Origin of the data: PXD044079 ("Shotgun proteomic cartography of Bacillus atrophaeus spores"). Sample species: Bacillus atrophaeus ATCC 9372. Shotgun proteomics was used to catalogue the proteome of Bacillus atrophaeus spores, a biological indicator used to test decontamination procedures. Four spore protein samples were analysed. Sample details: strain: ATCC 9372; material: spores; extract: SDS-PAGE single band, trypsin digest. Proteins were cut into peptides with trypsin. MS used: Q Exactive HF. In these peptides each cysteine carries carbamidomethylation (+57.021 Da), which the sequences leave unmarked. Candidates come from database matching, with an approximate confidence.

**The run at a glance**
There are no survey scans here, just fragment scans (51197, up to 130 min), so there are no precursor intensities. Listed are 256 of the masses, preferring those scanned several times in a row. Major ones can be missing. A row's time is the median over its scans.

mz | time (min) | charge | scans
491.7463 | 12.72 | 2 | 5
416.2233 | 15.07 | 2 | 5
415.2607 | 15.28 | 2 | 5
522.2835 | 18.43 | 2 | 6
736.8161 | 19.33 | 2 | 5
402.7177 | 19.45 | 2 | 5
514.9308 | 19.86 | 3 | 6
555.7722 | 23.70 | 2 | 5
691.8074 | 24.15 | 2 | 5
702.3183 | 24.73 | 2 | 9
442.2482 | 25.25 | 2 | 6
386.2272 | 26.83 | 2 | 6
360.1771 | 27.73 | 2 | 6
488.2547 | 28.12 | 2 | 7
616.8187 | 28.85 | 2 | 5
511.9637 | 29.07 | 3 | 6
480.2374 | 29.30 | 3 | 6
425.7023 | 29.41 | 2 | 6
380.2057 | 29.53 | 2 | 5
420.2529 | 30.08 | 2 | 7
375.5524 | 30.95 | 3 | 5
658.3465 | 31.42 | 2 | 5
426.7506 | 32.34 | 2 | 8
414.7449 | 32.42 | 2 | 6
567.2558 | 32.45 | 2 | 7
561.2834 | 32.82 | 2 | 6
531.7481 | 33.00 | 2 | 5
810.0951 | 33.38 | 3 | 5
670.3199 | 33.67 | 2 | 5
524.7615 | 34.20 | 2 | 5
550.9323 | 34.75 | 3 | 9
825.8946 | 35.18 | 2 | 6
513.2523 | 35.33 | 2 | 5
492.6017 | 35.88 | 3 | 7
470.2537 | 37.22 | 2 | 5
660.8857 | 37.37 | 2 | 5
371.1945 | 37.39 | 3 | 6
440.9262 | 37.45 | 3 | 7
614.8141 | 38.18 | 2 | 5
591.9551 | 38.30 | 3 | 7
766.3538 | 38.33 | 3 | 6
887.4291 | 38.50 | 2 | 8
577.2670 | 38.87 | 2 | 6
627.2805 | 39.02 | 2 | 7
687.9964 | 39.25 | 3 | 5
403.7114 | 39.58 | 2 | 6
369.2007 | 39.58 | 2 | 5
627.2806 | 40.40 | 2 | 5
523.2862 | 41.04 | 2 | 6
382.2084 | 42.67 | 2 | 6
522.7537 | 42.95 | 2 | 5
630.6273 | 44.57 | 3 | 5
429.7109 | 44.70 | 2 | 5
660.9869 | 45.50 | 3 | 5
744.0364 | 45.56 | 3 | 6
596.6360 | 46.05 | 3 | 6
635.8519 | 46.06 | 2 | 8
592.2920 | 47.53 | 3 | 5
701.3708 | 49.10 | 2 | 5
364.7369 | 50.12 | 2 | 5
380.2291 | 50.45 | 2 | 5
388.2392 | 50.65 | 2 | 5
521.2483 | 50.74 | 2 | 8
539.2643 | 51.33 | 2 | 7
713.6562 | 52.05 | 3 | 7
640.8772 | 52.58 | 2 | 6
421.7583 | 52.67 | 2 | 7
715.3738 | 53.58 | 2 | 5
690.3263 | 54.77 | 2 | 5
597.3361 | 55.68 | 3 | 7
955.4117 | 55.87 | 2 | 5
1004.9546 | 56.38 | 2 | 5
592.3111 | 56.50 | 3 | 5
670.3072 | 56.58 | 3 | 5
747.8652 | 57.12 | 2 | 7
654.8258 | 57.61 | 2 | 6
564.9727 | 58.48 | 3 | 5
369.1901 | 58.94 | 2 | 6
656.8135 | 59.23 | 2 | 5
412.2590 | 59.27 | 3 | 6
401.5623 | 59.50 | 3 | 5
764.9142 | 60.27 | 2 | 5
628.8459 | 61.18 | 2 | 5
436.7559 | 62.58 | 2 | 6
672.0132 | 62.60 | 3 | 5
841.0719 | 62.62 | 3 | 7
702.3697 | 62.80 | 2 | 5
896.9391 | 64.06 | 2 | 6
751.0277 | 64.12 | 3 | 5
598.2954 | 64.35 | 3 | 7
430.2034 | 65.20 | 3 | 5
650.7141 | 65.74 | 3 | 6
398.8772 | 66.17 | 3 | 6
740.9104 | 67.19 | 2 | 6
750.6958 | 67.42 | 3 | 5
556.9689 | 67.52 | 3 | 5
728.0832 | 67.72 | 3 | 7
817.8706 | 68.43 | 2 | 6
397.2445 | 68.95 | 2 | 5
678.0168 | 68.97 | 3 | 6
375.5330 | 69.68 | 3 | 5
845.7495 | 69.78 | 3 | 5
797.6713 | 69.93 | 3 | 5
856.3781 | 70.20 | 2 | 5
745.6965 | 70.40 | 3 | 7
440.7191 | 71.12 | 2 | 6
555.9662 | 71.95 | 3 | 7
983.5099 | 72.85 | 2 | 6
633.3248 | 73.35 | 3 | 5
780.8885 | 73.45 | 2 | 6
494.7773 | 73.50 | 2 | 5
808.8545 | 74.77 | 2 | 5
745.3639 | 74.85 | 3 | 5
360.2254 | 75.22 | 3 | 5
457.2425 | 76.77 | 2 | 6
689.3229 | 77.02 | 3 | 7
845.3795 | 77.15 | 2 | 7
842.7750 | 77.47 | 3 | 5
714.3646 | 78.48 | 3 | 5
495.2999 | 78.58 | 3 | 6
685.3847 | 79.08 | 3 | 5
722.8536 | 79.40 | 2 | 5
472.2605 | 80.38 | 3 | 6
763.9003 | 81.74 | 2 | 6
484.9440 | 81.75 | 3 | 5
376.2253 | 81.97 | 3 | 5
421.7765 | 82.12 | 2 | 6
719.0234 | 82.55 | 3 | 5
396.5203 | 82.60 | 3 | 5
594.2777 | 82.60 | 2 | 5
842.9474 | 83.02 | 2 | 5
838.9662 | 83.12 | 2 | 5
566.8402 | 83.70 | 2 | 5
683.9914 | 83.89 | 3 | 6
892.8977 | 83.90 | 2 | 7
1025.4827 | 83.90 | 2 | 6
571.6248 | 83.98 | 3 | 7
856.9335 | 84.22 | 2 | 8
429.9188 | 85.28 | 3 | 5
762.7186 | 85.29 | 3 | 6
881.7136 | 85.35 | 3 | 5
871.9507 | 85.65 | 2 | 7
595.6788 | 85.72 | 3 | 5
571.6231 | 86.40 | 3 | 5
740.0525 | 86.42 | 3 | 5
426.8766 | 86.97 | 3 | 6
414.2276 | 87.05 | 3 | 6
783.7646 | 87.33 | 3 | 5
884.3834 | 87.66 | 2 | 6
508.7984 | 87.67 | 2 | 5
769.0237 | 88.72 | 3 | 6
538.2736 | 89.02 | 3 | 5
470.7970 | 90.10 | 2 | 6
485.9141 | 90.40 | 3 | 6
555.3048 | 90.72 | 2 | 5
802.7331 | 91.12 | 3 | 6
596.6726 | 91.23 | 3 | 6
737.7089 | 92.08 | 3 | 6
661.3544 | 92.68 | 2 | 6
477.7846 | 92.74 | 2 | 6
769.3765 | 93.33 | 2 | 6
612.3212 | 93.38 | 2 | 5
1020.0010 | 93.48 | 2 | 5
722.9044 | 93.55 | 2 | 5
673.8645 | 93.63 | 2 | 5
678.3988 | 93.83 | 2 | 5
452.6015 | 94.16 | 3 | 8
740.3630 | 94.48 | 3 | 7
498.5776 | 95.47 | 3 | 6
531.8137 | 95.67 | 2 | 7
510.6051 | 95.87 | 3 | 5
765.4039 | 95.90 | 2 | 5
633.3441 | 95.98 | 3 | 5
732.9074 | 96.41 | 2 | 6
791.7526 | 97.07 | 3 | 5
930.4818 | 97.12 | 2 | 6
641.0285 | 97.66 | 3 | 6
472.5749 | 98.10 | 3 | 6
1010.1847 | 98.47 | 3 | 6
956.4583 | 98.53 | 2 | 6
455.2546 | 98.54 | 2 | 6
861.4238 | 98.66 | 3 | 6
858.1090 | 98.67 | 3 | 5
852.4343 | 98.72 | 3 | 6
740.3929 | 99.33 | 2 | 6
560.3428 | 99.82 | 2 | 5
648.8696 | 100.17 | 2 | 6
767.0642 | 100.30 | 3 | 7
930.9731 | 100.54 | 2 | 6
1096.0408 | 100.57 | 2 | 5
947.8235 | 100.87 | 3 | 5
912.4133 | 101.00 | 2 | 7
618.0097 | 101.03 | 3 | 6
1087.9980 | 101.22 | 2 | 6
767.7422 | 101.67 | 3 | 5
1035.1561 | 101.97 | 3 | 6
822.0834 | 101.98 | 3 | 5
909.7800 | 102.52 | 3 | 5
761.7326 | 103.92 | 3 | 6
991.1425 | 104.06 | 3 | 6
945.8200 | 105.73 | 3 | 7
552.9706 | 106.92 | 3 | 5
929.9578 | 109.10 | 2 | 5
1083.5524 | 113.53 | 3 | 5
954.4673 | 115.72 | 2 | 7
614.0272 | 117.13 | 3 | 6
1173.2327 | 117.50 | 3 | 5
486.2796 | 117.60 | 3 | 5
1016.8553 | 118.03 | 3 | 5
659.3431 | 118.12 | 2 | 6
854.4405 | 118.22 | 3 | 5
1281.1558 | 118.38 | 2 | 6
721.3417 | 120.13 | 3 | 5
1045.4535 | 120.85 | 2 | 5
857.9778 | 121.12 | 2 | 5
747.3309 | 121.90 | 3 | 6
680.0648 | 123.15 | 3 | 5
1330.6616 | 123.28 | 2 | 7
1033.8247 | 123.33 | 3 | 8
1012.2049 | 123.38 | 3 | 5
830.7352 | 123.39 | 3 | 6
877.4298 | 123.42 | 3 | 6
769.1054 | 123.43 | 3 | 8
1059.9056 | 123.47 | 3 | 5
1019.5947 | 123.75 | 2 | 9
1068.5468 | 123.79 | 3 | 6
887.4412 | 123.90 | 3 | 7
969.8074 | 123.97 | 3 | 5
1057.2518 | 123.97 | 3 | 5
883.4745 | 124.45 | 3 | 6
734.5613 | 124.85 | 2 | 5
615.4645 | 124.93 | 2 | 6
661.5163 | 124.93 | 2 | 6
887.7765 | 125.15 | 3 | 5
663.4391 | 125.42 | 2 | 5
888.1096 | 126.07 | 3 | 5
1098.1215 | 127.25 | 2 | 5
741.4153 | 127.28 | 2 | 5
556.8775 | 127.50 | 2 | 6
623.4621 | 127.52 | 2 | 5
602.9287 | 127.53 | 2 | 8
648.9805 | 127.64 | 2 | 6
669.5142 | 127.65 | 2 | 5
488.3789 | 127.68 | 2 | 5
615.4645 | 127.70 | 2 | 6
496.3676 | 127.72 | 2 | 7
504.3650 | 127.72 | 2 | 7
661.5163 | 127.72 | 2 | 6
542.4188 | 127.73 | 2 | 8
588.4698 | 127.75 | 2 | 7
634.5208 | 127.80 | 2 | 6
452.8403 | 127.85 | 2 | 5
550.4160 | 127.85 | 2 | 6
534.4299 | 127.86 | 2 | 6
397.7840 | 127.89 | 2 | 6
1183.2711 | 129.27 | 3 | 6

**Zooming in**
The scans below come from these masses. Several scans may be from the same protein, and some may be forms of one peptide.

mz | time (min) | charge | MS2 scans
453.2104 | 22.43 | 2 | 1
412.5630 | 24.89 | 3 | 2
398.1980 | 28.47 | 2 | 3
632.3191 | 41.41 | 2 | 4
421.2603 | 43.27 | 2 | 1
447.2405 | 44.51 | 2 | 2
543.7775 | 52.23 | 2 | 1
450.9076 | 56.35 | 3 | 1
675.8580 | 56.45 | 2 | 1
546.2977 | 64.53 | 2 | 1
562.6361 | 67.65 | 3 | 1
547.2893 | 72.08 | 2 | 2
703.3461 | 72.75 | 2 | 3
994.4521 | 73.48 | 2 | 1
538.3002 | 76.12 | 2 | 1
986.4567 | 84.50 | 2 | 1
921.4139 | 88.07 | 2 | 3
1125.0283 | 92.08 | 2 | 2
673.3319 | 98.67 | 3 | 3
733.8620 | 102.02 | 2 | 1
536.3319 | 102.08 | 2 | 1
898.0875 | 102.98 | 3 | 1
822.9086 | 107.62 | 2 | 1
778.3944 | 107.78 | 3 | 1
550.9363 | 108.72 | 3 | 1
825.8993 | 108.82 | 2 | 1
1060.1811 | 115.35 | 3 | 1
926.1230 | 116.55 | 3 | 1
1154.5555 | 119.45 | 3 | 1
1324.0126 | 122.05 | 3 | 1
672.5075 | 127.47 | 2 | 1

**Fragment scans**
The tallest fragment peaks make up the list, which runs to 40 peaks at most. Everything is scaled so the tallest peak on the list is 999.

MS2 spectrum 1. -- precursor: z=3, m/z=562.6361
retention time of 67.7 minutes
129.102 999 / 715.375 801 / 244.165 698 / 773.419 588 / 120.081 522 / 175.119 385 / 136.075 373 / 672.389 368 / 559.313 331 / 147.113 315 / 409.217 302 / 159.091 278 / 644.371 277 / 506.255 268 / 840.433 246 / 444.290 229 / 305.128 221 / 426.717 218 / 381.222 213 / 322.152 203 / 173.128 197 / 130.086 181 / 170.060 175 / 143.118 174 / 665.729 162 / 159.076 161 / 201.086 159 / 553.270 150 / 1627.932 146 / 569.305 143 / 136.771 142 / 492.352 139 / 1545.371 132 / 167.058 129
Peak identities: 147.113 y(1) +K, 244.165 y(2) +P, 559.313 y(5) +DTV, 672.389 y(6) +L, 201.086 b(2) +AE, 129.102 y(1)-H2O, 130.086 y(1)-NH3
First choice: AEKPTSEASLLDTVPK
Est. probability: 90%
From: Fusion methylase and nucleotide pyrophosphohydrolase (BATR1942_18900, A0ABM5M3G4)

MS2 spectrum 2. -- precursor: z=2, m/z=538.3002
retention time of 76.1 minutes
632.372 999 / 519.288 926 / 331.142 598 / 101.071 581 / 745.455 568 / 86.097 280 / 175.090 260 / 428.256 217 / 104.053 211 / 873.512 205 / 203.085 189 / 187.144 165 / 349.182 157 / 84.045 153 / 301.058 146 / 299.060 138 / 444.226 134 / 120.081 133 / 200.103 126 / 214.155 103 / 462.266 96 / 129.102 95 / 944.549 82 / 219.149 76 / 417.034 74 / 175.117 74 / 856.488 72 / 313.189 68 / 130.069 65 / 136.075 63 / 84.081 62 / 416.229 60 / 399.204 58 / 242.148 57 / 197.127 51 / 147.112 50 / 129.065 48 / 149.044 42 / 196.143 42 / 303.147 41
Peak identities: 175.117 y(1) +R, 349.182 y(3) +SS, 462.266 y(4) +L, 519.288 y(5) +G, 632.372 y(6) +L, 745.455 y(7) +I, 873.512 y(8) +Q, 944.549 y(9) +A, 203.085 b(2) +MA, 331.142 b(3) +Q, 444.226 b(4) +I, 856.488 y(8)-NH3, 428.256 y(8)-H2O++, 175.090 a(2), 303.147 a(3), 416.229 a(4), 200.103 int(AQ), 214.155 int(QI-CO), 242.148 int(QI), 84.045 Imm-Q-NH3, 86.097 Imm-L/I, 101.071 Imm-Q, 104.053 Imm-M
First choice: MAQILGLSSR
Est. probability: 99%
From: 6-phospho-alpha-glucosidase (BATR1942_01695, A0ABN3Z6S0)

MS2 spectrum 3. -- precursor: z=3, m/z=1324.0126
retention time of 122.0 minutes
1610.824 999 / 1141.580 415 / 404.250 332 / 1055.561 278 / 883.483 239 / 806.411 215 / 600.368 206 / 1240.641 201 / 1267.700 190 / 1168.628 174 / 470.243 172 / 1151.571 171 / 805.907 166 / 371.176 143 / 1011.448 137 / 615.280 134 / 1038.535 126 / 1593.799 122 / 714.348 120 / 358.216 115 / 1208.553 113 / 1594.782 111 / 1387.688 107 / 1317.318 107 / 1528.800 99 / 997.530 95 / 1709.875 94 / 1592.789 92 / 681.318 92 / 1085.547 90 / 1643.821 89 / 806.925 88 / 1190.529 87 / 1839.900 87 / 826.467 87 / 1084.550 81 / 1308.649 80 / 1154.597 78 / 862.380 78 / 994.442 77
Peak identities: 404.250 y(4), 600.368 y(6) +PV, 826.467 y(8) +PE, 883.483 y(9) +G, 997.530 y(10) +N, 1084.550 y(11) +S, 1141.580 y(12) +G, 1240.641 y(13) +V, 1610.824 y(16) +PCI, 805.907 y(16)++, 1709.875 y(17) +V, 358.216 b(3) +MLL, 1055.561 b(10), 1168.628 b(11) +I, 1267.700 b(12) +V, 1528.800 b(14) +NF, 1643.821 b(15) +D, 1592.789 y(16)-H2O, 1593.799 y(16)-NH3, 1038.535 b(10)-NH3, 1317.318 p-NH3+++, 470.243 int(VPCI), 615.280 int(PSAMVE), 806.411 y(16)++ iso1, 1085.547 y(11) iso1
First choice: MLLIVENNGAIVNFDPSAMVEVPCIVGSNGPEPVTVGK at M+3
Est. probability: 90%
From: 6-phospho-alpha-glucosidase (BATR1942_01695, A0ABN3Z6S0)

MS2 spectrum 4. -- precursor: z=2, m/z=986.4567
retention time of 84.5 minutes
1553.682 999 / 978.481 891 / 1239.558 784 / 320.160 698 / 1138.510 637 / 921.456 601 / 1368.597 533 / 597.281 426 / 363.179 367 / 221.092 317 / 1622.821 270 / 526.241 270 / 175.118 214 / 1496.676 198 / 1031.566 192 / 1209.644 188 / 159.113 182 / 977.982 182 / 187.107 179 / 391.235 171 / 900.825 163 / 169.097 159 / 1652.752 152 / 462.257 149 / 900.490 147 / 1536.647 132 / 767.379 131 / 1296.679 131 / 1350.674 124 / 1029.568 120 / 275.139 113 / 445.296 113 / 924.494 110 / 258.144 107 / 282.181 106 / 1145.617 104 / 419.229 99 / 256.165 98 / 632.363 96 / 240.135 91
Peak identities: 175.118 y(1) +R, 363.179 y(3) +GM, 526.241 y(4) +Y, 597.281 y(5) +A, 767.379 y(7) +GI, 921.456 y(9) +PG, 978.481 y(10) +G, 1138.510 y(11) +C, 1239.558 y(12) +T, 1368.597 y(13) +E, 1496.676 y(14) +Q, 1553.682 y(15) +G, 1652.752 y(16) +V, 221.092 b(2) +YG, 320.160 b(3) +V, 419.229 b(4) +V, 1536.647 y(15)-NH3, 391.235 a(4), 256.165 int(GVV)
First choice: YGVVGQETCGPGGIAYGMR
Est. probability: 99%
From: 6-phospho-alpha-glucosidase (BATR1942_01695, A0ABN3Z6S0)
Further peaks fit a co-eluting peptide: EAEISFHQAGGTIGISVEK (2+), giving 462.257 y(4), 632.363 y(6), 1031.566 y(11), 1296.679 y(13)

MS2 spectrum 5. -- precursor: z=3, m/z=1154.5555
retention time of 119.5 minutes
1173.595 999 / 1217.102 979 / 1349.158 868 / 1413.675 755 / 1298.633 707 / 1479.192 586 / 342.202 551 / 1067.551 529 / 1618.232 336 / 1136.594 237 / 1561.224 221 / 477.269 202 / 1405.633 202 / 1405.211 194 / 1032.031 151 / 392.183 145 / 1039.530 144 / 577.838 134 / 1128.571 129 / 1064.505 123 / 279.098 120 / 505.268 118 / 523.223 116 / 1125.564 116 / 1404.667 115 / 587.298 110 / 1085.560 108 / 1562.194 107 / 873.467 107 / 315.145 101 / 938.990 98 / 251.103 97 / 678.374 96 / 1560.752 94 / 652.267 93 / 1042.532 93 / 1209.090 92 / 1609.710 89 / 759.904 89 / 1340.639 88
Peak identities: 577.838 y(11)++, 678.374 y(13)++ +SN, 759.904 y(14)++ +Y, 873.467 y(16)++ +LN, 938.990 y(17)++ +M, 1032.031 y(18)++ +W, 1067.551 y(19)++ +A, 1173.595 y(21)++ +PD, 1217.102 y(22)++ +S, 1298.633 y(23)++ +Y, 1349.158 y(24)++ +T, 1413.675 y(25)++ +E, 1479.192 y(26)++ +M, 1560.752 y(27)++ +Y, 1618.232 y(28)++ +D, 342.202 b(3) +ILD, 505.268 b(4) +Y, 1340.639 y(24)-NH3++, 1404.667 y(25)-H2O++, 1609.710 y(28)-NH3++, 477.269 a(4), 251.103 int(YS), 279.098 int(DY), 392.183 int(LDY), 523.223 int(LDYM)
First choice: ILDYMETYSPDAWMLNYSNPAAIVAEATRR
Est. probability: 99%
From: 6-phospho-alpha-glucosidase (BATR1942_01695, A0ABN3Z6S0)

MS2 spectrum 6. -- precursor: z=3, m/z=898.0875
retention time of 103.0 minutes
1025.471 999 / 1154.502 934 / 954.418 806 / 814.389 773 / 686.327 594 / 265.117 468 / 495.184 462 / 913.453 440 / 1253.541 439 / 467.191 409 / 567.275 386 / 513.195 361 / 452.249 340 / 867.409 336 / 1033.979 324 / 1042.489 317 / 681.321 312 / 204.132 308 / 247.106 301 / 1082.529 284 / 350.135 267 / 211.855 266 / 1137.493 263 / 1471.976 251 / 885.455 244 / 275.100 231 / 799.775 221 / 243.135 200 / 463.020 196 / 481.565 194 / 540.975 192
Peak identities: 204.132 y(2) +GK, 452.249 y(4) +TF, 567.275 y(5) +D, 681.321 y(6) +N, 867.409 y(7) +W, 954.418 y(8) +S, 1025.471 y(9) +A, 1154.502 y(10) +E, 1033.979 y(18)++, 350.135 b(3) +EYG, 513.195 b(4) +Y, 1137.493 y(10)-NH3, 275.100 b(2)-H2O, 495.184 b(4)-H2O, 265.117 a(2)
First choice: EYGYIPKTETEQVEASWNDTFGK
Est. probability: 99%
From: 6-phospho-alpha-glucosidase (BATR1942_01695, A0ABN3Z6S0)

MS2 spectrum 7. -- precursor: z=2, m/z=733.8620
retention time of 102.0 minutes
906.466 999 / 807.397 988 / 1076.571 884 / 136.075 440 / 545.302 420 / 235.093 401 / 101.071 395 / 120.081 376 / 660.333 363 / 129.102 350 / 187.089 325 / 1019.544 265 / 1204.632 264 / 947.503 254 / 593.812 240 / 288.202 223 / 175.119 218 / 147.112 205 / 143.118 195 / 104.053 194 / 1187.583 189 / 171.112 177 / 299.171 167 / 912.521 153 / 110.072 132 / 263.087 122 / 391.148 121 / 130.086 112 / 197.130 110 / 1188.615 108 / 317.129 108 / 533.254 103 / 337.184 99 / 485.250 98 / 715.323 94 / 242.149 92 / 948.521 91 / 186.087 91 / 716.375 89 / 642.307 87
Peak identities: 175.119 y(1) +R, 288.202 y(2) +L, 545.302 y(4) +QE, 906.466 y(7) +VFD, 1019.544 y(8) +L, 1076.571 y(9) +G, 1204.632 y(10) +Q, 263.087 b(2) +MM, 391.148 b(3) +Q, 593.812 y(10)-H2O++, 642.307 b(6)-H2O, 235.093 a(2), 143.118 int(GL-CO), 171.112 int(GL), 186.087 int(QG), 299.171 int(QGL), 317.129 int(MQG), 101.071 Imm-Q, 104.053 Imm-M, 120.081 Imm-F
First choice: MMQGLVFDQELR
Est. probability: 99%
From: Spore coat protein (BATR1942_01975, A0ABN3Z9P2)

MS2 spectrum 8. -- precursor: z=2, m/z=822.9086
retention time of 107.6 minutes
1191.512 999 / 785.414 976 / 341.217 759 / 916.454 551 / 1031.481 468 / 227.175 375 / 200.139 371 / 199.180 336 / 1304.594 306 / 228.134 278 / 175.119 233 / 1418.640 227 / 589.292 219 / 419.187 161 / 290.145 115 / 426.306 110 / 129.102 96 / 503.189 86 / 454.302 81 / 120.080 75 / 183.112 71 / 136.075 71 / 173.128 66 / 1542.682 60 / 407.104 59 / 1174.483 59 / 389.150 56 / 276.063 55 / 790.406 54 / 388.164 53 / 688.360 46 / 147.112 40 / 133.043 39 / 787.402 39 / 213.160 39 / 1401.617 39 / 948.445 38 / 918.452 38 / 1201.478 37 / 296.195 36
Peak identities: 175.119 y(1) +R, 290.145 y(2) +D, 419.187 y(3) +E, 589.292 y(5) +GI, 688.360 y(6) +V, 785.414 y(7) +P, 916.454 y(8) +M, 1031.481 y(9) +D, 1191.512 y(10) +C, 1304.594 y(11) +I, 1418.640 y(12) +N, 227.175 b(2) +IL, 341.217 b(3) +N, 454.302 b(4) +I, 1174.483 y(10)-NH3, 1401.617 y(12)-NH3, 199.180 a(2), 426.306 a(4), 200.139 int(LN-CO), 228.134 int(LN), 276.063 int(CD), 388.164 int(NIC), 389.150 int(ICD), 407.104 int(CDM), 503.189 int(NICD), 133.043 Imm-C(cam)
First choice: ILNICDMPVGIEDR
Est. probability: 99%
From: 6-phospho-alpha-glucosidase (BATR1942_01695, A0ABN3Z6S0)

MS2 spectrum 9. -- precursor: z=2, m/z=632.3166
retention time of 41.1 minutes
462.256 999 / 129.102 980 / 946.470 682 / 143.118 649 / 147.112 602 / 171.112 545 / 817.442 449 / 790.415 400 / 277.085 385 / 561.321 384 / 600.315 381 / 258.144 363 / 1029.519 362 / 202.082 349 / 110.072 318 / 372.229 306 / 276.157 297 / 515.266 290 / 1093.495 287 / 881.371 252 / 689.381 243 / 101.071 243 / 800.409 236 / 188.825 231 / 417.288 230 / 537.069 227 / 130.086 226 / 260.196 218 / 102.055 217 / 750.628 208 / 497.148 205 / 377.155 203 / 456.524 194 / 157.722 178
Peak identities: 147.112 y(1) +K, 276.157 y(2) +E, 462.256 y(4) +SV, 561.321 y(5) +V, 689.381 y(6) +Q, 817.442 y(7) +Q, 946.470 y(8) +E, 171.112 b(2) +GL, 129.102 y(1)-H2O, 130.086 y(1)-NH3, 258.144 y(2)-H2O, 800.409 y(7)-NH3, 1029.519 y(9)-CH4SO, 143.118 a(2), 600.315 p-CH4SO++, 277.085 int(M[+15.9949]E), 101.071 Imm-Q, 102.055 Imm-E
First choice: GLM[+15.9949]EQQVSVEK
Est. probability: 99%
From: 6-phospho-alpha-glucosidase (BATR1942_01695, A0ABN3Z6S0)

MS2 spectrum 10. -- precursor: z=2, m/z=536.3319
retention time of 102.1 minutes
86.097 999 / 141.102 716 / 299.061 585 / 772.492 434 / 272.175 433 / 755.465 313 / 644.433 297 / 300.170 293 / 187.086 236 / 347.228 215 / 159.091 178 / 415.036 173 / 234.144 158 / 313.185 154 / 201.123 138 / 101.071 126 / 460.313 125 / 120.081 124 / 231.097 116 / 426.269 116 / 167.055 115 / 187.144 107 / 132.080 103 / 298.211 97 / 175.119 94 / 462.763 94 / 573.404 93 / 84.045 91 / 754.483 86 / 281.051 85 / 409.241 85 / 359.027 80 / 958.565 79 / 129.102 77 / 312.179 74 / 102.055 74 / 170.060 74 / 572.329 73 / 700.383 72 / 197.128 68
Peak identities: 234.144 y(2) +SK, 347.228 y(3) +L, 460.313 y(4) +I, 644.433 y(6) +AL, 772.492 y(7) +Q, 958.565 y(8) +W, 300.170 b(2) +LW, 129.102 y(1)-H2O, 754.483 y(7)-H2O, 755.465 y(7)-NH3, 272.175 a(2), 201.123 int(LS), 298.211 int(ALI), 313.185 int(QAL), 426.269 int(QALI), 84.045 Imm-Q-NH3, 86.097 Imm-L/I, 101.071 Imm-Q, 159.091 Imm-W
First choice: LWQALILSK
Est. probability: 99%
From: 6-phospho-alpha-glucosidase (BATR1942_01695, A0ABN3Z6S0)

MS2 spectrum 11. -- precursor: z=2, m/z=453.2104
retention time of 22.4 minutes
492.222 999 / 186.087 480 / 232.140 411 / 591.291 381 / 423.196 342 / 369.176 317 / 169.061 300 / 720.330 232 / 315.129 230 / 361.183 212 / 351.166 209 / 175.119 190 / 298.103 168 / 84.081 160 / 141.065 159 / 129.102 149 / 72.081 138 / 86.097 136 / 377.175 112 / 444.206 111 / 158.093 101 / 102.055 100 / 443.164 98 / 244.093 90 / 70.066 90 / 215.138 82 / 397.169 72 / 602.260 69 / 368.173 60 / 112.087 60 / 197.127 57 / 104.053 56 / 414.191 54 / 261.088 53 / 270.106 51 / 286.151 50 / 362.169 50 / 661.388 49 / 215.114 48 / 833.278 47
Peak identities: 175.119 y(1) +R, 232.140 y(2) +G, 361.183 y(3) +E, 492.222 y(4) +M, 591.291 y(5) +V, 720.330 y(6) +E, 186.087 b(2) +AN, 315.129 b(3) +E, 215.114 y(2)-NH3, 169.061 b(2)-NH3, 298.103 b(3)-NH3, 397.169 b(4)-NH3, 158.093 a(2), 444.206 p-H2O++, 244.093 int(NE), 261.088 int(ME), 72.081 Imm-V, 102.055 Imm-E, 104.053 Imm-M, 112.087 Imm-R-NH3
First choice: ANEVMEGR
Est. probability: 99%
From: 6-phospho-alpha-glucosidase (BATR1942_01695, A0ABN3Z6S0)

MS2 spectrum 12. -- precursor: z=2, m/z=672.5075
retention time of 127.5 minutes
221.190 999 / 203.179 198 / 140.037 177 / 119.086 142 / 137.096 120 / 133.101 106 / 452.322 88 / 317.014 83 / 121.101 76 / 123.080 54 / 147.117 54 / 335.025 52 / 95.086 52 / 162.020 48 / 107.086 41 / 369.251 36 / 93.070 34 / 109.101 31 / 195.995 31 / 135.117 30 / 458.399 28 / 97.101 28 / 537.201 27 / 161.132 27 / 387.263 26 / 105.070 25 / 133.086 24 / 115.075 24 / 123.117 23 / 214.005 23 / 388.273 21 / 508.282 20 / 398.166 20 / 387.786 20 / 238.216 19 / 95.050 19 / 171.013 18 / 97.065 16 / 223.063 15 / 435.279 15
Peak identities: no assignments
First choice: none found

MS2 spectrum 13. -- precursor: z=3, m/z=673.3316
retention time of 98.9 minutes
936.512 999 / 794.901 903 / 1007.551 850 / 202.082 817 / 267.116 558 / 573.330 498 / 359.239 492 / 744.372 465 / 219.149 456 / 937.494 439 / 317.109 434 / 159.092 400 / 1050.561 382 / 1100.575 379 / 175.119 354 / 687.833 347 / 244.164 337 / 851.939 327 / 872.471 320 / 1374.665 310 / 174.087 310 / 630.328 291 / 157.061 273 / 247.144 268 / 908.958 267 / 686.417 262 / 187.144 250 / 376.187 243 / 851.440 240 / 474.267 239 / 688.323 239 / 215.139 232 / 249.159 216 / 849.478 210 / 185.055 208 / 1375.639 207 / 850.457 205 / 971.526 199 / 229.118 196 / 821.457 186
Peak identities: 175.119 y(1) +R, 359.239 y(3) +LA, 474.267 y(4) +D, 573.330 y(5) +V, 686.417 y(6) +I, 849.478 y(7) +Y, 936.512 y(8) +S, 1007.551 y(9) +A, 630.328 y(11)++ +DH, 1374.665 y(12) +D, 687.833 y(12)++, 744.372 y(13)++ +I, 794.901 y(14)++ +T, 851.440 y(15)++ +I, 908.958 y(16)++ +D, 202.082 b(2) +NS, 317.109 b(3) +D, 185.055 b(2)-NH3, 174.087 a(2), 187.144 int(IT-CO), 215.139 int(IT), 229.118 int(DI), 851.939 y(15)++ iso1
First choice: NSDITIDDHASYIVDLAR
Est. probability: 99%
From: 6-phospho-alpha-glucosidase (BATR1942_01695, A0ABN3Z6S0)

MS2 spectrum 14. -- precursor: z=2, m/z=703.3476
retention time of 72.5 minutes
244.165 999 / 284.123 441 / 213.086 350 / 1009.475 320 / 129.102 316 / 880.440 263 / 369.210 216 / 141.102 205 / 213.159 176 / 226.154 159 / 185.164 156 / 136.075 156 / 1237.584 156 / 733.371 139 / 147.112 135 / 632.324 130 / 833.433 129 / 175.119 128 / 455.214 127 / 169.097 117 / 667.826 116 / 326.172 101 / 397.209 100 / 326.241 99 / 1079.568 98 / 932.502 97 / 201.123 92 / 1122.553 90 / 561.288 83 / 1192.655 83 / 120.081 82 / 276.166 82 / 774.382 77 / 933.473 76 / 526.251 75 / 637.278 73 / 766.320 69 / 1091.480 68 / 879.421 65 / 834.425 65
Peak identities: 147.112 y(1) +K, 244.165 y(2) +P, 561.288 y(5) +TTD, 632.324 y(6) +A, 733.371 y(7) +T, 880.440 y(8) +F, 1009.475 y(9) +E, 1237.584 y(11) +DI, 667.826 y(12)++ +P, 169.097 b(2) +AP, 284.123 b(3) +D, 397.209 b(4) +I, 526.251 b(5) +E, 129.102 y(1)-H2O, 226.154 y(2)-H2O, 141.102 a(2), 369.210 a(4), 213.086 int(PD), 326.172 int(PDI), 455.214 int(PDIE), 120.081 Imm-F
First choice: APDIEFTATTDPK
Est. probability: 99%
From: 6-phospho-alpha-glucosidase (BATR1942_01695, A0ABN3Z6S0)
Further peaks fit a co-eluting peptide: VLLFVTDNEKVK (2+), giving 213.159 b(2), 326.241 b(3), 833.433 y(7), 932.502 y(8), 1079.568 y(9), 1192.655 y(10)

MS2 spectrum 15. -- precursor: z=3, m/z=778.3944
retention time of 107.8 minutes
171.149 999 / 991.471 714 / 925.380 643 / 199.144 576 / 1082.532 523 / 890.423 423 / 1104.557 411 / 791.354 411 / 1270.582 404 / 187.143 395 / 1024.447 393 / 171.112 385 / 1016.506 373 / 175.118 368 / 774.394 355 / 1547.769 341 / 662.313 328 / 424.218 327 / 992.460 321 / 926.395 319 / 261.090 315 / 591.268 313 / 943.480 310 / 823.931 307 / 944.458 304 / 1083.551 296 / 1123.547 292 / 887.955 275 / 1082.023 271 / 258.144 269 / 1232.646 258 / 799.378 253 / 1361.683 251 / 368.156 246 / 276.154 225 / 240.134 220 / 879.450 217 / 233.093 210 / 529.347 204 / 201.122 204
Peak identities: 276.154 y(2) +EK, 591.268 y(4) +WE, 662.313 y(5) +A, 791.354 y(6) +E, 890.423 y(7) +V, 991.471 y(8) +T, 1104.557 y(9) +L, 1232.646 y(10) +K, 1361.683 y(11) +E, 1547.769 y(13) +SV, 774.394 y(13)++, 823.931 y(14)++ +V, 887.955 y(15)++ +Q, 1016.506 y(17)++ +EQ, 1082.023 y(18)++ +M, 171.112 b(2) +GL, 258.144 y(2)-H2O, 879.450 y(15)-NH3++, 943.480 y(16)-NH3++, 201.122 int(TV), 233.093 int(ME-CO), 261.090 int(ME), 1082.532 y(18)++ iso1
First choice: GLMEQQVSVEKLTVEAWEEK
Est. probability: 99%
From: 6-phospho-alpha-glucosidase (BATR1942_01695, A0ABN3Z6S0)

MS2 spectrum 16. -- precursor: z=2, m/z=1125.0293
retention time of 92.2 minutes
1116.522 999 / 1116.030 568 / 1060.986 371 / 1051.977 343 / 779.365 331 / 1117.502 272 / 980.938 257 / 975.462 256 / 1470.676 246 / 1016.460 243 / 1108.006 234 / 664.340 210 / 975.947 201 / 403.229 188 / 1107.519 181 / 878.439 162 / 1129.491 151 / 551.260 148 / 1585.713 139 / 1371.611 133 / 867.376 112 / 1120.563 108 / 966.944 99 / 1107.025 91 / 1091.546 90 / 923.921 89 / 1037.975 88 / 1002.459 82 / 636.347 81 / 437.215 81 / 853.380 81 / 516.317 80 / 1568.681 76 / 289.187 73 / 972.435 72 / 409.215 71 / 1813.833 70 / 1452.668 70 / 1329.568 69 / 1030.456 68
Peak identities: no assignments
First choice: none found

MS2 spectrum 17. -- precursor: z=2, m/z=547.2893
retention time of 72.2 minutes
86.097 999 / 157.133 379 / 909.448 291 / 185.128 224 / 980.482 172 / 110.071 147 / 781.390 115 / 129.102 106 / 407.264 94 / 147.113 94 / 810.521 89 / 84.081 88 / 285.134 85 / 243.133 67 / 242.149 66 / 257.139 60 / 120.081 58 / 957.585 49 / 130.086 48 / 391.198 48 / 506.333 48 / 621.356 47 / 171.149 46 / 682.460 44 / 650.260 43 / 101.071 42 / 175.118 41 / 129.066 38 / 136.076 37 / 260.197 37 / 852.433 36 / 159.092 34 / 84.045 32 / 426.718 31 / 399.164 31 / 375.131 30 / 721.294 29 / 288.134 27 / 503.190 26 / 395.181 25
Peak identities: 147.113 y(1) +K, 260.197 y(2) +I, 407.264 y(3) +F, 506.333 y(4) +V, 621.356 y(5) +D, 781.390 y(6) +C, 391.198 y(6)++, 852.433 y(7) +A, 426.718 y(7)++, 909.448 y(8) +G, 980.482 y(9) +A, 185.128 b(2) +IA, 242.149 b(3) +G, 129.102 y(1)-H2O, 130.086 y(1)-NH3, 157.133 a(2), 101.071 int(AG-CO), 129.066 int(AG), 375.131 int(CDV), 84.081 Imm-K-NH3, 86.097 Imm-L/I, 120.081 Imm-F
First choice: IAGACDVFIK
Est. probability: 99%
From: 6-phospho-alpha-glucosidase (BATR1942_01695, A0ABN3Z6S0)

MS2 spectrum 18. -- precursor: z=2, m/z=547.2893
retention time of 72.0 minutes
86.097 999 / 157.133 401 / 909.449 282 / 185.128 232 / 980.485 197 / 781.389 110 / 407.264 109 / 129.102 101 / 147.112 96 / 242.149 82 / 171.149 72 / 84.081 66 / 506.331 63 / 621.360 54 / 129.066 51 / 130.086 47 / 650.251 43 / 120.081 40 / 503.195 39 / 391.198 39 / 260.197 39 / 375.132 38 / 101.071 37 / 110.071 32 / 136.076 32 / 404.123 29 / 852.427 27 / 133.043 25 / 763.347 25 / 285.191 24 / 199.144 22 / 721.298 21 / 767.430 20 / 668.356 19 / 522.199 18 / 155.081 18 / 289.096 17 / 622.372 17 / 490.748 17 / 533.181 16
The same precursor as scan 17 and at about the same time. The peaks in common include scan 17's y(3), y(4), y(5), y(6), y(6)++, y(7), y(8) and y(9).
Peak identities: 147.112 y(1) +K, 260.197 y(2) +I, 407.264 y(3) +F, 506.331 y(4) +V, 621.360 y(5) +D, 781.389 y(6) +C, 391.198 y(6)++, 852.427 y(7) +A, 909.449 y(8) +G, 980.485 y(9) +A, 490.748 y(9)++, 185.128 b(2) +IA, 242.149 b(3) +G, 129.102 y(1)-H2O, 130.086 y(1)-NH3, 157.133 a(2), 101.071 int(AG-CO), 129.066 int(AG), 289.096 int(GAC), 375.132 int(CDV), 404.123 int(GACD), 522.199 int(CDVF), 84.081 Imm-K-NH3, 86.097 Imm-L/I, 120.081 Imm-F, 133.043 Imm-C(cam)
First choice: IAGACDVFIK
Est. probability: 99%
From: 6-phospho-alpha-glucosidase (BATR1942_01695, A0ABN3Z6S0)

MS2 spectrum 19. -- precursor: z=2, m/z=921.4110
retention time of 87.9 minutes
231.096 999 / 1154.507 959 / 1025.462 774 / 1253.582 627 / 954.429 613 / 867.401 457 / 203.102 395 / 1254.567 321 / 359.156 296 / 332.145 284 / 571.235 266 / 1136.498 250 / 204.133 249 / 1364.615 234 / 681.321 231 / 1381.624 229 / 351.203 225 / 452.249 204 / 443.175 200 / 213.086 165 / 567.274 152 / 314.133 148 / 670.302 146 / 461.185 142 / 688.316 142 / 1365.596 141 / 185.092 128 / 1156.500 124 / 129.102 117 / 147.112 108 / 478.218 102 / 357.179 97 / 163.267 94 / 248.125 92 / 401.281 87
Compared with scan 6, the neutral mass is about 850.43 Da lighter. Recurring here: that scan's y(2), y(4), y(5), y(6), y(7), y(8), y(9) and y(10).
Peak identities: 147.112 y(1) +K, 204.133 y(2) +G, 351.203 y(3) +F, 452.249 y(4) +T, 567.274 y(5) +D, 681.321 y(6) +N, 867.401 y(7) +W, 954.429 y(8) +S, 1025.462 y(9) +A, 1154.507 y(10) +E, 1253.582 y(11) +V, 1381.624 y(12) +Q, 231.096 b(2) +TE, 332.145 b(3) +T, 461.185 b(4) +E, 688.316 b(6) +QV, 129.102 y(1)-H2O, 1136.498 y(10)-H2O, 1364.615 y(12)-NH3, 213.086 b(2)-H2O, 314.133 b(3)-H2O, 443.175 b(4)-H2O, 571.235 b(5)-H2O, 670.302 b(6)-H2O, 203.102 a(2), 357.179 int(EQV), 359.156 int(TEQ)
First choice: TETEQVEASWNDTFGK
Est. probability: 99%
From: 6-phospho-alpha-glucosidase (BATR1942_01695, A0ABN3Z6S0)

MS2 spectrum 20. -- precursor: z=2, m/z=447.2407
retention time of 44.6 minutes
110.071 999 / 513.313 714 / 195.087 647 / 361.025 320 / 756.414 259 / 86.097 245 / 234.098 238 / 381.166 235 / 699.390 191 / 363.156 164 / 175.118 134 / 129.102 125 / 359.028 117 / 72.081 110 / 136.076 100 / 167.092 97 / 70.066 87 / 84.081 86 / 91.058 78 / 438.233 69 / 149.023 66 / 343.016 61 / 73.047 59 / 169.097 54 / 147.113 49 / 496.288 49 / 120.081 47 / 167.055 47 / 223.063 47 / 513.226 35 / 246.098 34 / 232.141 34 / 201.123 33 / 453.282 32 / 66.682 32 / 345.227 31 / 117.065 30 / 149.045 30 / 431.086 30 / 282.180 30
Peak identities: 175.118 y(1) +R, 232.141 y(2) +G, 345.227 y(3) +I, 513.313 y(5) +PA, 699.390 y(6) +W, 756.414 y(7) +G, 195.087 b(2) +HG, 381.166 b(3) +W, 496.288 y(5)-NH3, 363.156 b(3)-H2O, 167.092 a(2), 438.233 p-H2O++, 169.097 int(PA), 282.180 int(PAI), 70.066 Imm-P, 86.097 Imm-L/I, 110.071 Imm-H
First choice: HGWPAIGR
Est. probability: 99%
From: L-aspartate/L-glutamate permease (BATR1942_15180, A0ABN3ZE36)

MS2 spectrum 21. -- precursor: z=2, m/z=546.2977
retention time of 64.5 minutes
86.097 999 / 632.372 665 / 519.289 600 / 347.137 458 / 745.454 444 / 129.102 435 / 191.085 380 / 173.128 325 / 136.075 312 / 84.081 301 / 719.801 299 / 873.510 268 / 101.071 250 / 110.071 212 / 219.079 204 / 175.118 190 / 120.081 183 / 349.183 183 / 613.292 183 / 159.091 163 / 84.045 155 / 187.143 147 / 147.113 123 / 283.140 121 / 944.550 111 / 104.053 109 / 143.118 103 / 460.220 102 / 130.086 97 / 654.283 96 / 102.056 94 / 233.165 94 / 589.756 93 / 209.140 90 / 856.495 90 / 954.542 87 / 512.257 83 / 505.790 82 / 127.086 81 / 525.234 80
Against scan 2, this peptide measures about 15.99 Da heavier. Shared peaks include that scan's y(1), y(3), y(5), y(6), y(7), y(8) and y(9). Shifted by that mass: scan 2's b(2) to 219.079, b(3) to 347.137, b(4) to 460.220.
Peak identities: 175.118 y(1) +R, 349.183 y(3) +SS, 519.289 y(5) +GL, 632.372 y(6) +L, 745.454 y(7) +I, 873.510 y(8) +Q, 944.550 y(9) +A, 219.079 b(2) +M[+15.9949]A, 347.137 b(3) +Q, 460.220 b(4) +I, 283.140 b(3)-CH4SO, 191.085 a(2), 84.045 Imm-Q-NH3, 86.097 Imm-L/I, 101.071 Imm-Q, 104.053 Imm-M
First choice: M[+15.9949]AQILGLSSR
Est. probability: 99%
From: 6-phospho-alpha-glucosidase (BATR1942_01695, A0ABN3Z6S0)

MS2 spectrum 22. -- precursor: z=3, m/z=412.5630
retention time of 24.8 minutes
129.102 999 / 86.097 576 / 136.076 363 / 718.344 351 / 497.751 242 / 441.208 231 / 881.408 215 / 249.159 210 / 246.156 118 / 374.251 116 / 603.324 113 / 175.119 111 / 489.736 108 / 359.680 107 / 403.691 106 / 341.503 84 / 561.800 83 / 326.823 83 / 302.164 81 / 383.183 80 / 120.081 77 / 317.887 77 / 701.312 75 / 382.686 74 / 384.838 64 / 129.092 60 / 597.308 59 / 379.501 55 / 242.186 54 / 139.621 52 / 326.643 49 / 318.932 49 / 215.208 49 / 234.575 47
Peak identities: 175.119 y(1) +R, 246.156 y(2) +A, 374.251 y(3) +K, 603.324 y(5) +ND, 302.164 y(5)++, 718.344 y(6) +D, 359.680 y(6)++, 881.408 y(7) +Y, 441.208 y(7)++, 497.751 y(8)++ +L, 561.800 y(9)++ +K, 242.186 b(2) +LK, 86.097 Imm-L/I, 136.076 Imm-Y
First choice: LKLYDNDKAR
Est. probability: 99%
From: 6-phospho-alpha-glucosidase (BATR1942_01695, A0ABN3Z6S0)

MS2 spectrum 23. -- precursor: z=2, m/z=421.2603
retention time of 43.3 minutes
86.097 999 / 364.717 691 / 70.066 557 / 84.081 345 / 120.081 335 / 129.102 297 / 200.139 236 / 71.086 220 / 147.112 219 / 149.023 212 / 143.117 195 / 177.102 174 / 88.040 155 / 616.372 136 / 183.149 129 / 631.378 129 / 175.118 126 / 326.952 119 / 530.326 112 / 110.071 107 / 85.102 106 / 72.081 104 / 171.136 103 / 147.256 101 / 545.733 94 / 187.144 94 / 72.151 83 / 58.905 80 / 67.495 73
Peak identities: no assignments
First choice: unknown

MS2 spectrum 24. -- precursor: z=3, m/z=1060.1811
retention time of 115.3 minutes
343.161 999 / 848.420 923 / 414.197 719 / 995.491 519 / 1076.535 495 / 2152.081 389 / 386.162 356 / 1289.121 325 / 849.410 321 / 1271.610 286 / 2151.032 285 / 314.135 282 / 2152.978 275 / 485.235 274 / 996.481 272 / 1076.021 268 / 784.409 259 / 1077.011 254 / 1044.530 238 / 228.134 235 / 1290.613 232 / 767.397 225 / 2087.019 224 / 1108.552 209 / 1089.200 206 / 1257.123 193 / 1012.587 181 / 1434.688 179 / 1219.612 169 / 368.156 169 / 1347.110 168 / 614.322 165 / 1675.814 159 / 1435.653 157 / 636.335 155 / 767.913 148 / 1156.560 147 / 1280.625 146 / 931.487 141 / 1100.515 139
Peak identities: 636.335 y(5), 848.420 y(7) +PD, 995.491 y(8) +F, 1108.552 y(9) +L, 1271.610 y(10) +Y, 1434.688 y(11) +Y, 1675.814 y(13) +LQ, 2151.032 y(17), 1076.021 y(17)++, 1289.121 y(21)++, 343.161 b(3) +DVQ, 414.197 b(4) +A, 485.235 b(5) +A, 931.487 y(8)-CH4SO, 1257.123 y(21)-CH4SO++, 1280.625 y(21)-NH3++, 228.134 int(VQ), 314.135 int(PDT), 386.162 int(QAAD)
First choice: DVQAADPDTLPNTYLQYYLFPDDM[+15.9949]VKK at M+2
Est. probability: 90%
From: 6-phospho-alpha-glucosidase (BATR1942_01695, A0ABN3Z6S0)

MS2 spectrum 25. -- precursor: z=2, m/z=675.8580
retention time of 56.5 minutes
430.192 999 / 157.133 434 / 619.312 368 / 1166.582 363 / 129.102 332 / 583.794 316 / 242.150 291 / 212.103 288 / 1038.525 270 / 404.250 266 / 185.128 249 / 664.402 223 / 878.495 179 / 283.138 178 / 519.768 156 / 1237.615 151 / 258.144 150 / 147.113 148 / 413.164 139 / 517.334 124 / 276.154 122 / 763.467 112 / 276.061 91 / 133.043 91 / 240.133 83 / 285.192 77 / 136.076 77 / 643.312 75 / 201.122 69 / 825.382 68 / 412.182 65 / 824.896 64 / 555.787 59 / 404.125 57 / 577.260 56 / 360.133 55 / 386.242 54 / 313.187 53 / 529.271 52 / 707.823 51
Compared with scan 17, this peptide measures about 257.14 Da heavier. Shared peaks include that scan's b(2), b(3) and y(1). Moved by the same mass: that scan's y(2) to 517.334 (y(4) here), y(3) to 664.402 (y(5) here), y(4) to 763.467 (y(6) here), y(5) to 878.495 (y(7) here), y(6) to 1038.525 (y(8) here).
Peak identities: 147.113 y(1) +K, 276.154 y(2) +E, 404.250 y(3) +K, 517.334 y(4) +I, 664.402 y(5) +F, 763.467 y(6) +V, 878.495 y(7) +D, 1038.525 y(8) +C, 519.768 y(8)++, 1166.582 y(10) +GA, 583.794 y(10)++, 1237.615 y(11) +A, 619.312 y(11)++, 185.128 b(2) +IA, 242.150 b(3) +G, 313.187 b(4) +A, 129.102 y(1)-H2O, 258.144 y(2)-H2O, 386.242 y(3)-H2O, 529.271 b(10)-H2O++, 157.133 a(2), 285.192 a(4), 276.061 int(CD), 360.133 int(AGAC), 404.125 int(GACD), 133.043 Imm-C(cam)
First choice: IAGACDVFIKEK
Est. probability: 99%
From: 6-phospho-alpha-glucosidase (BATR1942_01695, A0ABN3Z6S0)

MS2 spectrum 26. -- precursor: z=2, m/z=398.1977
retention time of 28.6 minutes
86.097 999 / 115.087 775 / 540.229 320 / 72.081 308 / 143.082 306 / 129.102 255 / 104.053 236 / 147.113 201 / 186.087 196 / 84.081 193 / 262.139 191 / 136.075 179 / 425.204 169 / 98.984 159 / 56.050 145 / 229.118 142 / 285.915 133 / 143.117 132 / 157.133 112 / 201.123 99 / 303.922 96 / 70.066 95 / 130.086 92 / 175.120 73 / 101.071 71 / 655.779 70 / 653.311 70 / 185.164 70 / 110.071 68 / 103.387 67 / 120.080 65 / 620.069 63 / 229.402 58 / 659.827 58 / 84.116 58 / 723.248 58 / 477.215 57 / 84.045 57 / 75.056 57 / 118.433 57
Peak identities: 147.113 y(1) +K, 262.139 y(2) +D, 425.204 y(3) +Y, 540.229 y(4) +D, 653.311 y(5) +I, 143.082 b(2) +AA, 129.102 y(1)-H2O, 130.086 y(1)-NH3, 115.087 a(2), 201.123 int(ID-CO), 229.118 int(ID), 84.081 Imm-K-NH3, 86.097 Imm-L/I, 136.075 Imm-Y
First choice: AAIDYDK
Est. probability: 99%
From: L-aspartate/L-glutamate permease (BATR1942_15180, A0ABN3ZE36)

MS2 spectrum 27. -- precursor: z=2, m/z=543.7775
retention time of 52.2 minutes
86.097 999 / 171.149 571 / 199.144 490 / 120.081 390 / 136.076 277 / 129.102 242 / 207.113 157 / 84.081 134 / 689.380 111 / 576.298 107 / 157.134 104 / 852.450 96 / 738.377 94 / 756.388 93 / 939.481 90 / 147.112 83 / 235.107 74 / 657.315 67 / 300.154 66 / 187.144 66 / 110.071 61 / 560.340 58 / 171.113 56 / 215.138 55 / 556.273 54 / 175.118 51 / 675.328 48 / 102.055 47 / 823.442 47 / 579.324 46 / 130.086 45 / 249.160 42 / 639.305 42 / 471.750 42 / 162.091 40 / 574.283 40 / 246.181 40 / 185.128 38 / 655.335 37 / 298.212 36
Peak identities: 147.112 y(1) +K, 576.298 y(5), 689.380 y(6) +I, 852.450 y(7) +Y, 939.481 y(8) +S, 235.107 b(2) +FS, 129.102 y(1)-H2O, 130.086 y(1)-NH3, 207.113 a(2), 84.081 Imm-K-NH3, 86.097 Imm-L/I, 102.055 Imm-E, 120.081 Imm-F, 136.076 Imm-Y
First choice: FSYIEQTAK
Est. probability: 99%
From: Fusion methylase and nucleotide pyrophosphohydrolase (BATR1942_18900, A0ABM5M3G4)

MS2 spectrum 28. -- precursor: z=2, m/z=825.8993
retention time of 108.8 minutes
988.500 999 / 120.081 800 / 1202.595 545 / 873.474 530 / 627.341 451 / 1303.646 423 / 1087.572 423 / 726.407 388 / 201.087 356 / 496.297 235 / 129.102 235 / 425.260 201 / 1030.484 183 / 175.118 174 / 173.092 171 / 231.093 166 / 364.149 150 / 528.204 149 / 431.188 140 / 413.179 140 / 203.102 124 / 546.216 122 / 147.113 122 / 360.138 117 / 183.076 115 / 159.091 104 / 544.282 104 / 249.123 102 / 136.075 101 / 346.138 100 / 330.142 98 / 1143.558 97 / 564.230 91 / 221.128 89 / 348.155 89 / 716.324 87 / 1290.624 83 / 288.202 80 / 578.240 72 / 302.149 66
Peak identities: 175.118 y(1) +R, 288.202 y(2) +I, 425.260 y(3) +H, 496.297 y(4) +A, 627.341 y(5) +M, 726.407 y(6) +V, 873.474 y(7) +F, 988.500 y(8) +D, 1087.572 y(9) +V, 544.282 y(9)++, 1202.595 y(10) +D, 1303.646 y(11) +T, 201.087 b(2) +EA, 348.155 b(3) +F, 564.230 b(5) +TD, 183.076 b(2)-H2O, 330.142 b(3)-H2O, 431.188 b(4)-H2O, 546.216 b(5)-H2O, 173.092 a(2), 221.128 int(FT-CO), 249.123 int(FT), 346.138 int(FTD-H2O), 364.149 int(FTD), 120.081 Imm-F
First choice: EAFTDVDFVMAHIR
Est. probability: 99%
From: 6-phospho-alpha-glucosidase (BATR1942_01695, A0ABN3Z6S0)
Further peaks fit a co-eluting peptide: TEEFLSNIGDFSYK (2+), giving 147.113 y(1), 360.138 b(3), 716.324 y(6), 1030.484 y(9), 1143.558 y(10)

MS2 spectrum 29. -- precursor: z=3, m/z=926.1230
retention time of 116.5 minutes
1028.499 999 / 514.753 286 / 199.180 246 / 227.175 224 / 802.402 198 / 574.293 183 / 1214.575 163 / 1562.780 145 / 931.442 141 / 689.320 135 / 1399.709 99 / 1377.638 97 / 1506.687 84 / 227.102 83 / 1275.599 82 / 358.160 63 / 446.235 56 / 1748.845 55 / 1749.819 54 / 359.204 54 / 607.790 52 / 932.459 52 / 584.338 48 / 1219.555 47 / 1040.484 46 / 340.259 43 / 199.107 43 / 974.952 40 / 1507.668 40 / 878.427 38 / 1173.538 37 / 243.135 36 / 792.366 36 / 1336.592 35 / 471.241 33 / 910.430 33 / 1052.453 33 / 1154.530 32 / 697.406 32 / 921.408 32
Peak identities: 359.204 y(3) +PSR, 446.235 y(4) +S, 574.293 y(5) +Q, 689.320 y(6) +D, 802.402 y(7) +L, 931.442 y(8) +E, 1028.499 y(9) +P, 514.753 y(9)++, 1214.575 y(10) +W, 607.790 y(10)++, 1377.638 y(11) +Y, 1506.687 y(12) +E, 910.430 y(15)++ +ANK, 974.952 y(16)++ +E, 1040.484 y(17)++ +M, 1154.530 y(19)++ +DL, 1275.599 y(21)++ +LE, 227.175 b(2) +LI, 340.259 b(3) +L, 697.406 b(6) +EDL, 1399.709 b(12), 1562.780 b(13) +Y, 1748.845 b(14) +W, 199.180 a(2), 199.107 int(PE-CO), 227.102 int(PE), 243.135 int(LE), 358.160 int(LED), 471.241 int(ILED)
First choice: LILEDLMEANKEYWPELDQSPSR
Est. probability: 99%
From: 6-phospho-alpha-glucosidase (BATR1942_01695, A0ABN3Z6S0)

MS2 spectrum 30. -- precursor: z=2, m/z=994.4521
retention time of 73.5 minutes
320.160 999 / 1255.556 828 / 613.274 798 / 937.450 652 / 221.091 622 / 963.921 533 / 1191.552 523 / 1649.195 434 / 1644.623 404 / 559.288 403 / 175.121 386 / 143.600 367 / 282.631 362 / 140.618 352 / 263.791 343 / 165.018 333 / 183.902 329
Compared with scan 4, this peptide measures about 15.99 Da heavier. Recurring here: that scan's b(2), b(3) and y(1). Moved by the same mass: that scan's y(5) to 613.274, y(9) to 937.450, y(12) to 1255.556.
Peak identities: 175.121 y(1) +R, 613.274 y(5), 937.450 y(9), 1255.556 y(12) +TCG, 221.091 b(2) +YG, 320.160 b(3) +V, 1191.552 y(12)-CH4SO, 559.288 int(PGGIAY)
First choice: YGVVGQETCGPGGIAYGM[+15.9949]R
Est. probability: 90%
From: 6-phospho-alpha-glucosidase (BATR1942_01695, A0ABN3Z6S0)

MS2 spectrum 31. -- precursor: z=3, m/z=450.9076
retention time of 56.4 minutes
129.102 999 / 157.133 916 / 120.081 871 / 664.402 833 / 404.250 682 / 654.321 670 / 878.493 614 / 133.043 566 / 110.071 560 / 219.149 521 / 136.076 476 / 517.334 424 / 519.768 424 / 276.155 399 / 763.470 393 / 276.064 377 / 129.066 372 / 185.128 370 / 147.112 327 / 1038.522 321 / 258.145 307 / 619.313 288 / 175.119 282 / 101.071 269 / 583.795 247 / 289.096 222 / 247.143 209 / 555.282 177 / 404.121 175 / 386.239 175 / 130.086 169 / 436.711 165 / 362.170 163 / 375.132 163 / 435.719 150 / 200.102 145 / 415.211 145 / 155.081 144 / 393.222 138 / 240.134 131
Same neutral mass as scan 25, at another charge and at about the same time. Recurring here: that scan's y(4), y(5), y(6), y(7), y(8), y(8)++, y(10)++ and y(11)++.
Peak identities: 147.112 y(1) +K, 276.155 y(2) +E, 404.250 y(3) +K, 517.334 y(4) +I, 664.402 y(5) +F, 763.470 y(6) +V, 878.493 y(7) +D, 1038.522 y(8) +C, 519.768 y(8)++, 555.282 y(9)++ +A, 583.795 y(10)++ +G, 619.313 y(11)++ +A, 185.128 b(2) +IA, 129.102 y(1)-H2O, 130.086 y(1)-NH3, 258.145 y(2)-H2O, 386.239 y(3)-H2O, 157.133 a(2), 101.071 int(AG-CO), 129.066 int(AG), 200.102 int(AGA), 219.149 int(VF-CO), 247.143 int(VF), 276.064 int(CD), 289.096 int(GAC), 362.170 int(DVF), 375.132 int(CDV), 404.121 int(GACD), 120.081 Imm-F, 133.043 Imm-C(cam)
First choice: IAGACDVFIKEK
Est. probability: 99%
From: 6-phospho-alpha-glucosidase (BATR1942_01695, A0ABN3Z6S0)

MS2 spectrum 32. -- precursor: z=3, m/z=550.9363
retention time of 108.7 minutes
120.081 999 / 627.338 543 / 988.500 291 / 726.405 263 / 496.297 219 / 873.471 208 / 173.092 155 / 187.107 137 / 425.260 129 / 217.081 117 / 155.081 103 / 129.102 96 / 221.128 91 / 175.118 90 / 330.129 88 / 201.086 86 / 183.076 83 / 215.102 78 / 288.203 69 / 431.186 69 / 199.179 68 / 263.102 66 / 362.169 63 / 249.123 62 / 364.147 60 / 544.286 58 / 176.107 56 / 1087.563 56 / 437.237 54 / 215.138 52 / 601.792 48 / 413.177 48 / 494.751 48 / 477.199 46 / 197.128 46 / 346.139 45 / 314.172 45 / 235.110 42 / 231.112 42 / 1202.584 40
The same neutral mass as scan 28, in a different charge state and at about the same time. The peaks in common include scan 28's y(4), y(5), y(6), y(7), y(8), y(9), y(9)++ and y(10).
Peak identities: 175.118 y(1) +R, 288.203 y(2) +I, 425.260 y(3) +H, 496.297 y(4) +A, 627.338 y(5) +M, 314.172 y(5)++, 726.405 y(6) +V, 873.471 y(7) +F, 437.237 y(7)++, 988.500 y(8) +D, 494.751 y(8)++, 1087.563 y(9) +V, 544.286 y(9)++, 1202.584 y(10) +D, 601.792 y(10)++, 201.086 b(2) +EA, 183.076 b(2)-H2O, 431.186 b(4)-H2O, 173.092 a(2), 187.107 int(DV-CO), 215.102 int(DV), 217.081 int(TD), 221.128 int(FT-CO), 231.112 int(FT-H2O), 249.123 int(FT), 263.102 int(DF), 330.129 int(DVD), 346.139 int(FTD-H2O), 362.169 int(VDF), 364.147 int(FTD), 477.199 int(DVDF), 120.081 Imm-F
First choice: EAFTDVDFVMAHIR
Est. probability: 99%
From: 6-phospho-alpha-glucosidase (BATR1942_01695, A0ABN3Z6S0)

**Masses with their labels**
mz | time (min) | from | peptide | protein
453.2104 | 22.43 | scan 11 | ANEVMEGR | 6-phospho-alpha-glucosidase (A0ABN3Z6S0)
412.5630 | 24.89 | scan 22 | LKLYDNDKAR | 6-phospho-alpha-glucosidase (A0ABN3Z6S0)
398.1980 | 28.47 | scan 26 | AAIDYDK | L-aspartate/L-glutamate permease (A0ABN3ZE36)
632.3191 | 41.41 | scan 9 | GLM[+15.9949]EQQVSVEK | 6-phospho-alpha-glucosidase (A0ABN3Z6S0)
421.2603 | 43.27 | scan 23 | unknown | -
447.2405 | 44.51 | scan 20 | HGWPAIGR | L-aspartate/L-glutamate permease (A0ABN3ZE36)
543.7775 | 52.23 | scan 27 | FSYIEQTAK | Fusion methylase and nucleotide pyrophosphohydrolase (A0ABM5M3G4)
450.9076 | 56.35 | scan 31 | IAGACDVFIKEK | 6-phospho-alpha-glucosidase (A0ABN3Z6S0)
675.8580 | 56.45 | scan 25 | IAGACDVFIKEK | 6-phospho-alpha-glucosidase (A0ABN3Z6S0)
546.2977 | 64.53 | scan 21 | M[+15.9949]AQILGLSSR | 6-phospho-alpha-glucosidase (A0ABN3Z6S0)
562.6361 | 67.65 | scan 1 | AEKPTSEASLLDTVPK | Fusion methylase and nucleotide pyrophosphohydrolase (A0ABM5M3G4)
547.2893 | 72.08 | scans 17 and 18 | IAGACDVFIK | 6-phospho-alpha-glucosidase (A0ABN3Z6S0)
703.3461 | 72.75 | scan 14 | APDIEFTATTDPK | 6-phospho-alpha-glucosidase (A0ABN3Z6S0)
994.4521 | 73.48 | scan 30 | YGVVGQETCGPGGIAYGM[+15.9949]R | 6-phospho-alpha-glucosidase (A0ABN3Z6S0)
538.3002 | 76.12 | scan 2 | MAQILGLSSR | 6-phospho-alpha-glucosidase (A0ABN3Z6S0)
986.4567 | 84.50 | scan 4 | YGVVGQETCGPGGIAYGMR | 6-phospho-alpha-glucosidase (A0ABN3Z6S0)
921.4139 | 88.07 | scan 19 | TETEQVEASWNDTFGK | 6-phospho-alpha-glucosidase (A0ABN3Z6S0)
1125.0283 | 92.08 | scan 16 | unknown | -
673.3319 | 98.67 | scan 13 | NSDITIDDHASYIVDLAR | 6-phospho-alpha-glucosidase (A0ABN3Z6S0)
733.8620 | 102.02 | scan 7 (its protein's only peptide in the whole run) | MMQGLVFDQELR | Spore coat protein (A0ABN3Z9P2) (rests on one peptide)
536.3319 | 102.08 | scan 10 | LWQALILSK | 6-phospho-alpha-glucosidase (A0ABN3Z6S0)
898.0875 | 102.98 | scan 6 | EYGYIPKTETEQVEASWNDTFGK | 6-phospho-alpha-glucosidase (A0ABN3Z6S0)
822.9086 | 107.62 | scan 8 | ILNICDMPVGIEDR | 6-phospho-alpha-glucosidase (A0ABN3Z6S0)
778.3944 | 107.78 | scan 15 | GLMEQQVSVEKLTVEAWEEK | 6-phospho-alpha-glucosidase (A0ABN3Z6S0)
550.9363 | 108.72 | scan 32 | EAFTDVDFVMAHIR | 6-phospho-alpha-glucosidase (A0ABN3Z6S0)
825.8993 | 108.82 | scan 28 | EAFTDVDFVMAHIR | 6-phospho-alpha-glucosidase (A0ABN3Z6S0)
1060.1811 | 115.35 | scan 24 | DVQAADPDTLPNTYLQYYLFPDDM[+15.9949]VKK at M+2 | 6-phospho-alpha-glucosidase (A0ABN3Z6S0)
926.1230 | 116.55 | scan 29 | LILEDLMEANKEYWPELDQSPSR | 6-phospho-alpha-glucosidase (A0ABN3Z6S0)
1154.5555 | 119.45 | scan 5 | ILDYMETYSPDAWMLNYSNPAAIVAEATRR | 6-phospho-alpha-glucosidase (A0ABN3Z6S0)
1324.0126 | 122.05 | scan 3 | MLLIVENNGAIVNFDPSAMVEVPCIVGSNGPEPVTVGK at M+3 | 6-phospho-alpha-glucosidase (A0ABN3Z6S0)
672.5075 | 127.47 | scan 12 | unknown | -

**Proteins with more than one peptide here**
- Scans 1 and 27: 2 peptides of Fusion methylase and nucleotide pyrophosphohydrolase (BATR1942_18900, A0ABM5M3G4). These scans cover residues 349-364 and 454-462 of its 495 residues.
- Scans 2, 3, 4, 5, 6, 8, 9, 10, 11, 13, 14, 15, 17, 18, 19, 21, 22, 24, 25, 28, 29, 30, 31 and 32: 19 peptides of 6-phospho-alpha-glucosidase (BATR1942_01695, A0ABN3Z6S0). These scans cover residues 37-46, 50-88, 105-123, 131-160, 167-190, 227-249, 252-278, 286-293, 312-329, 339-376, 383-402, 407-415 and 425-447 of its 449 residues.
- Scans 20 and 26: 2 peptides of L-aspartate/L-glutamate permease (BATR1942_15180, A0ABN3ZE36). These scans cover residues 265-272 and 514-520 of its 520 residues.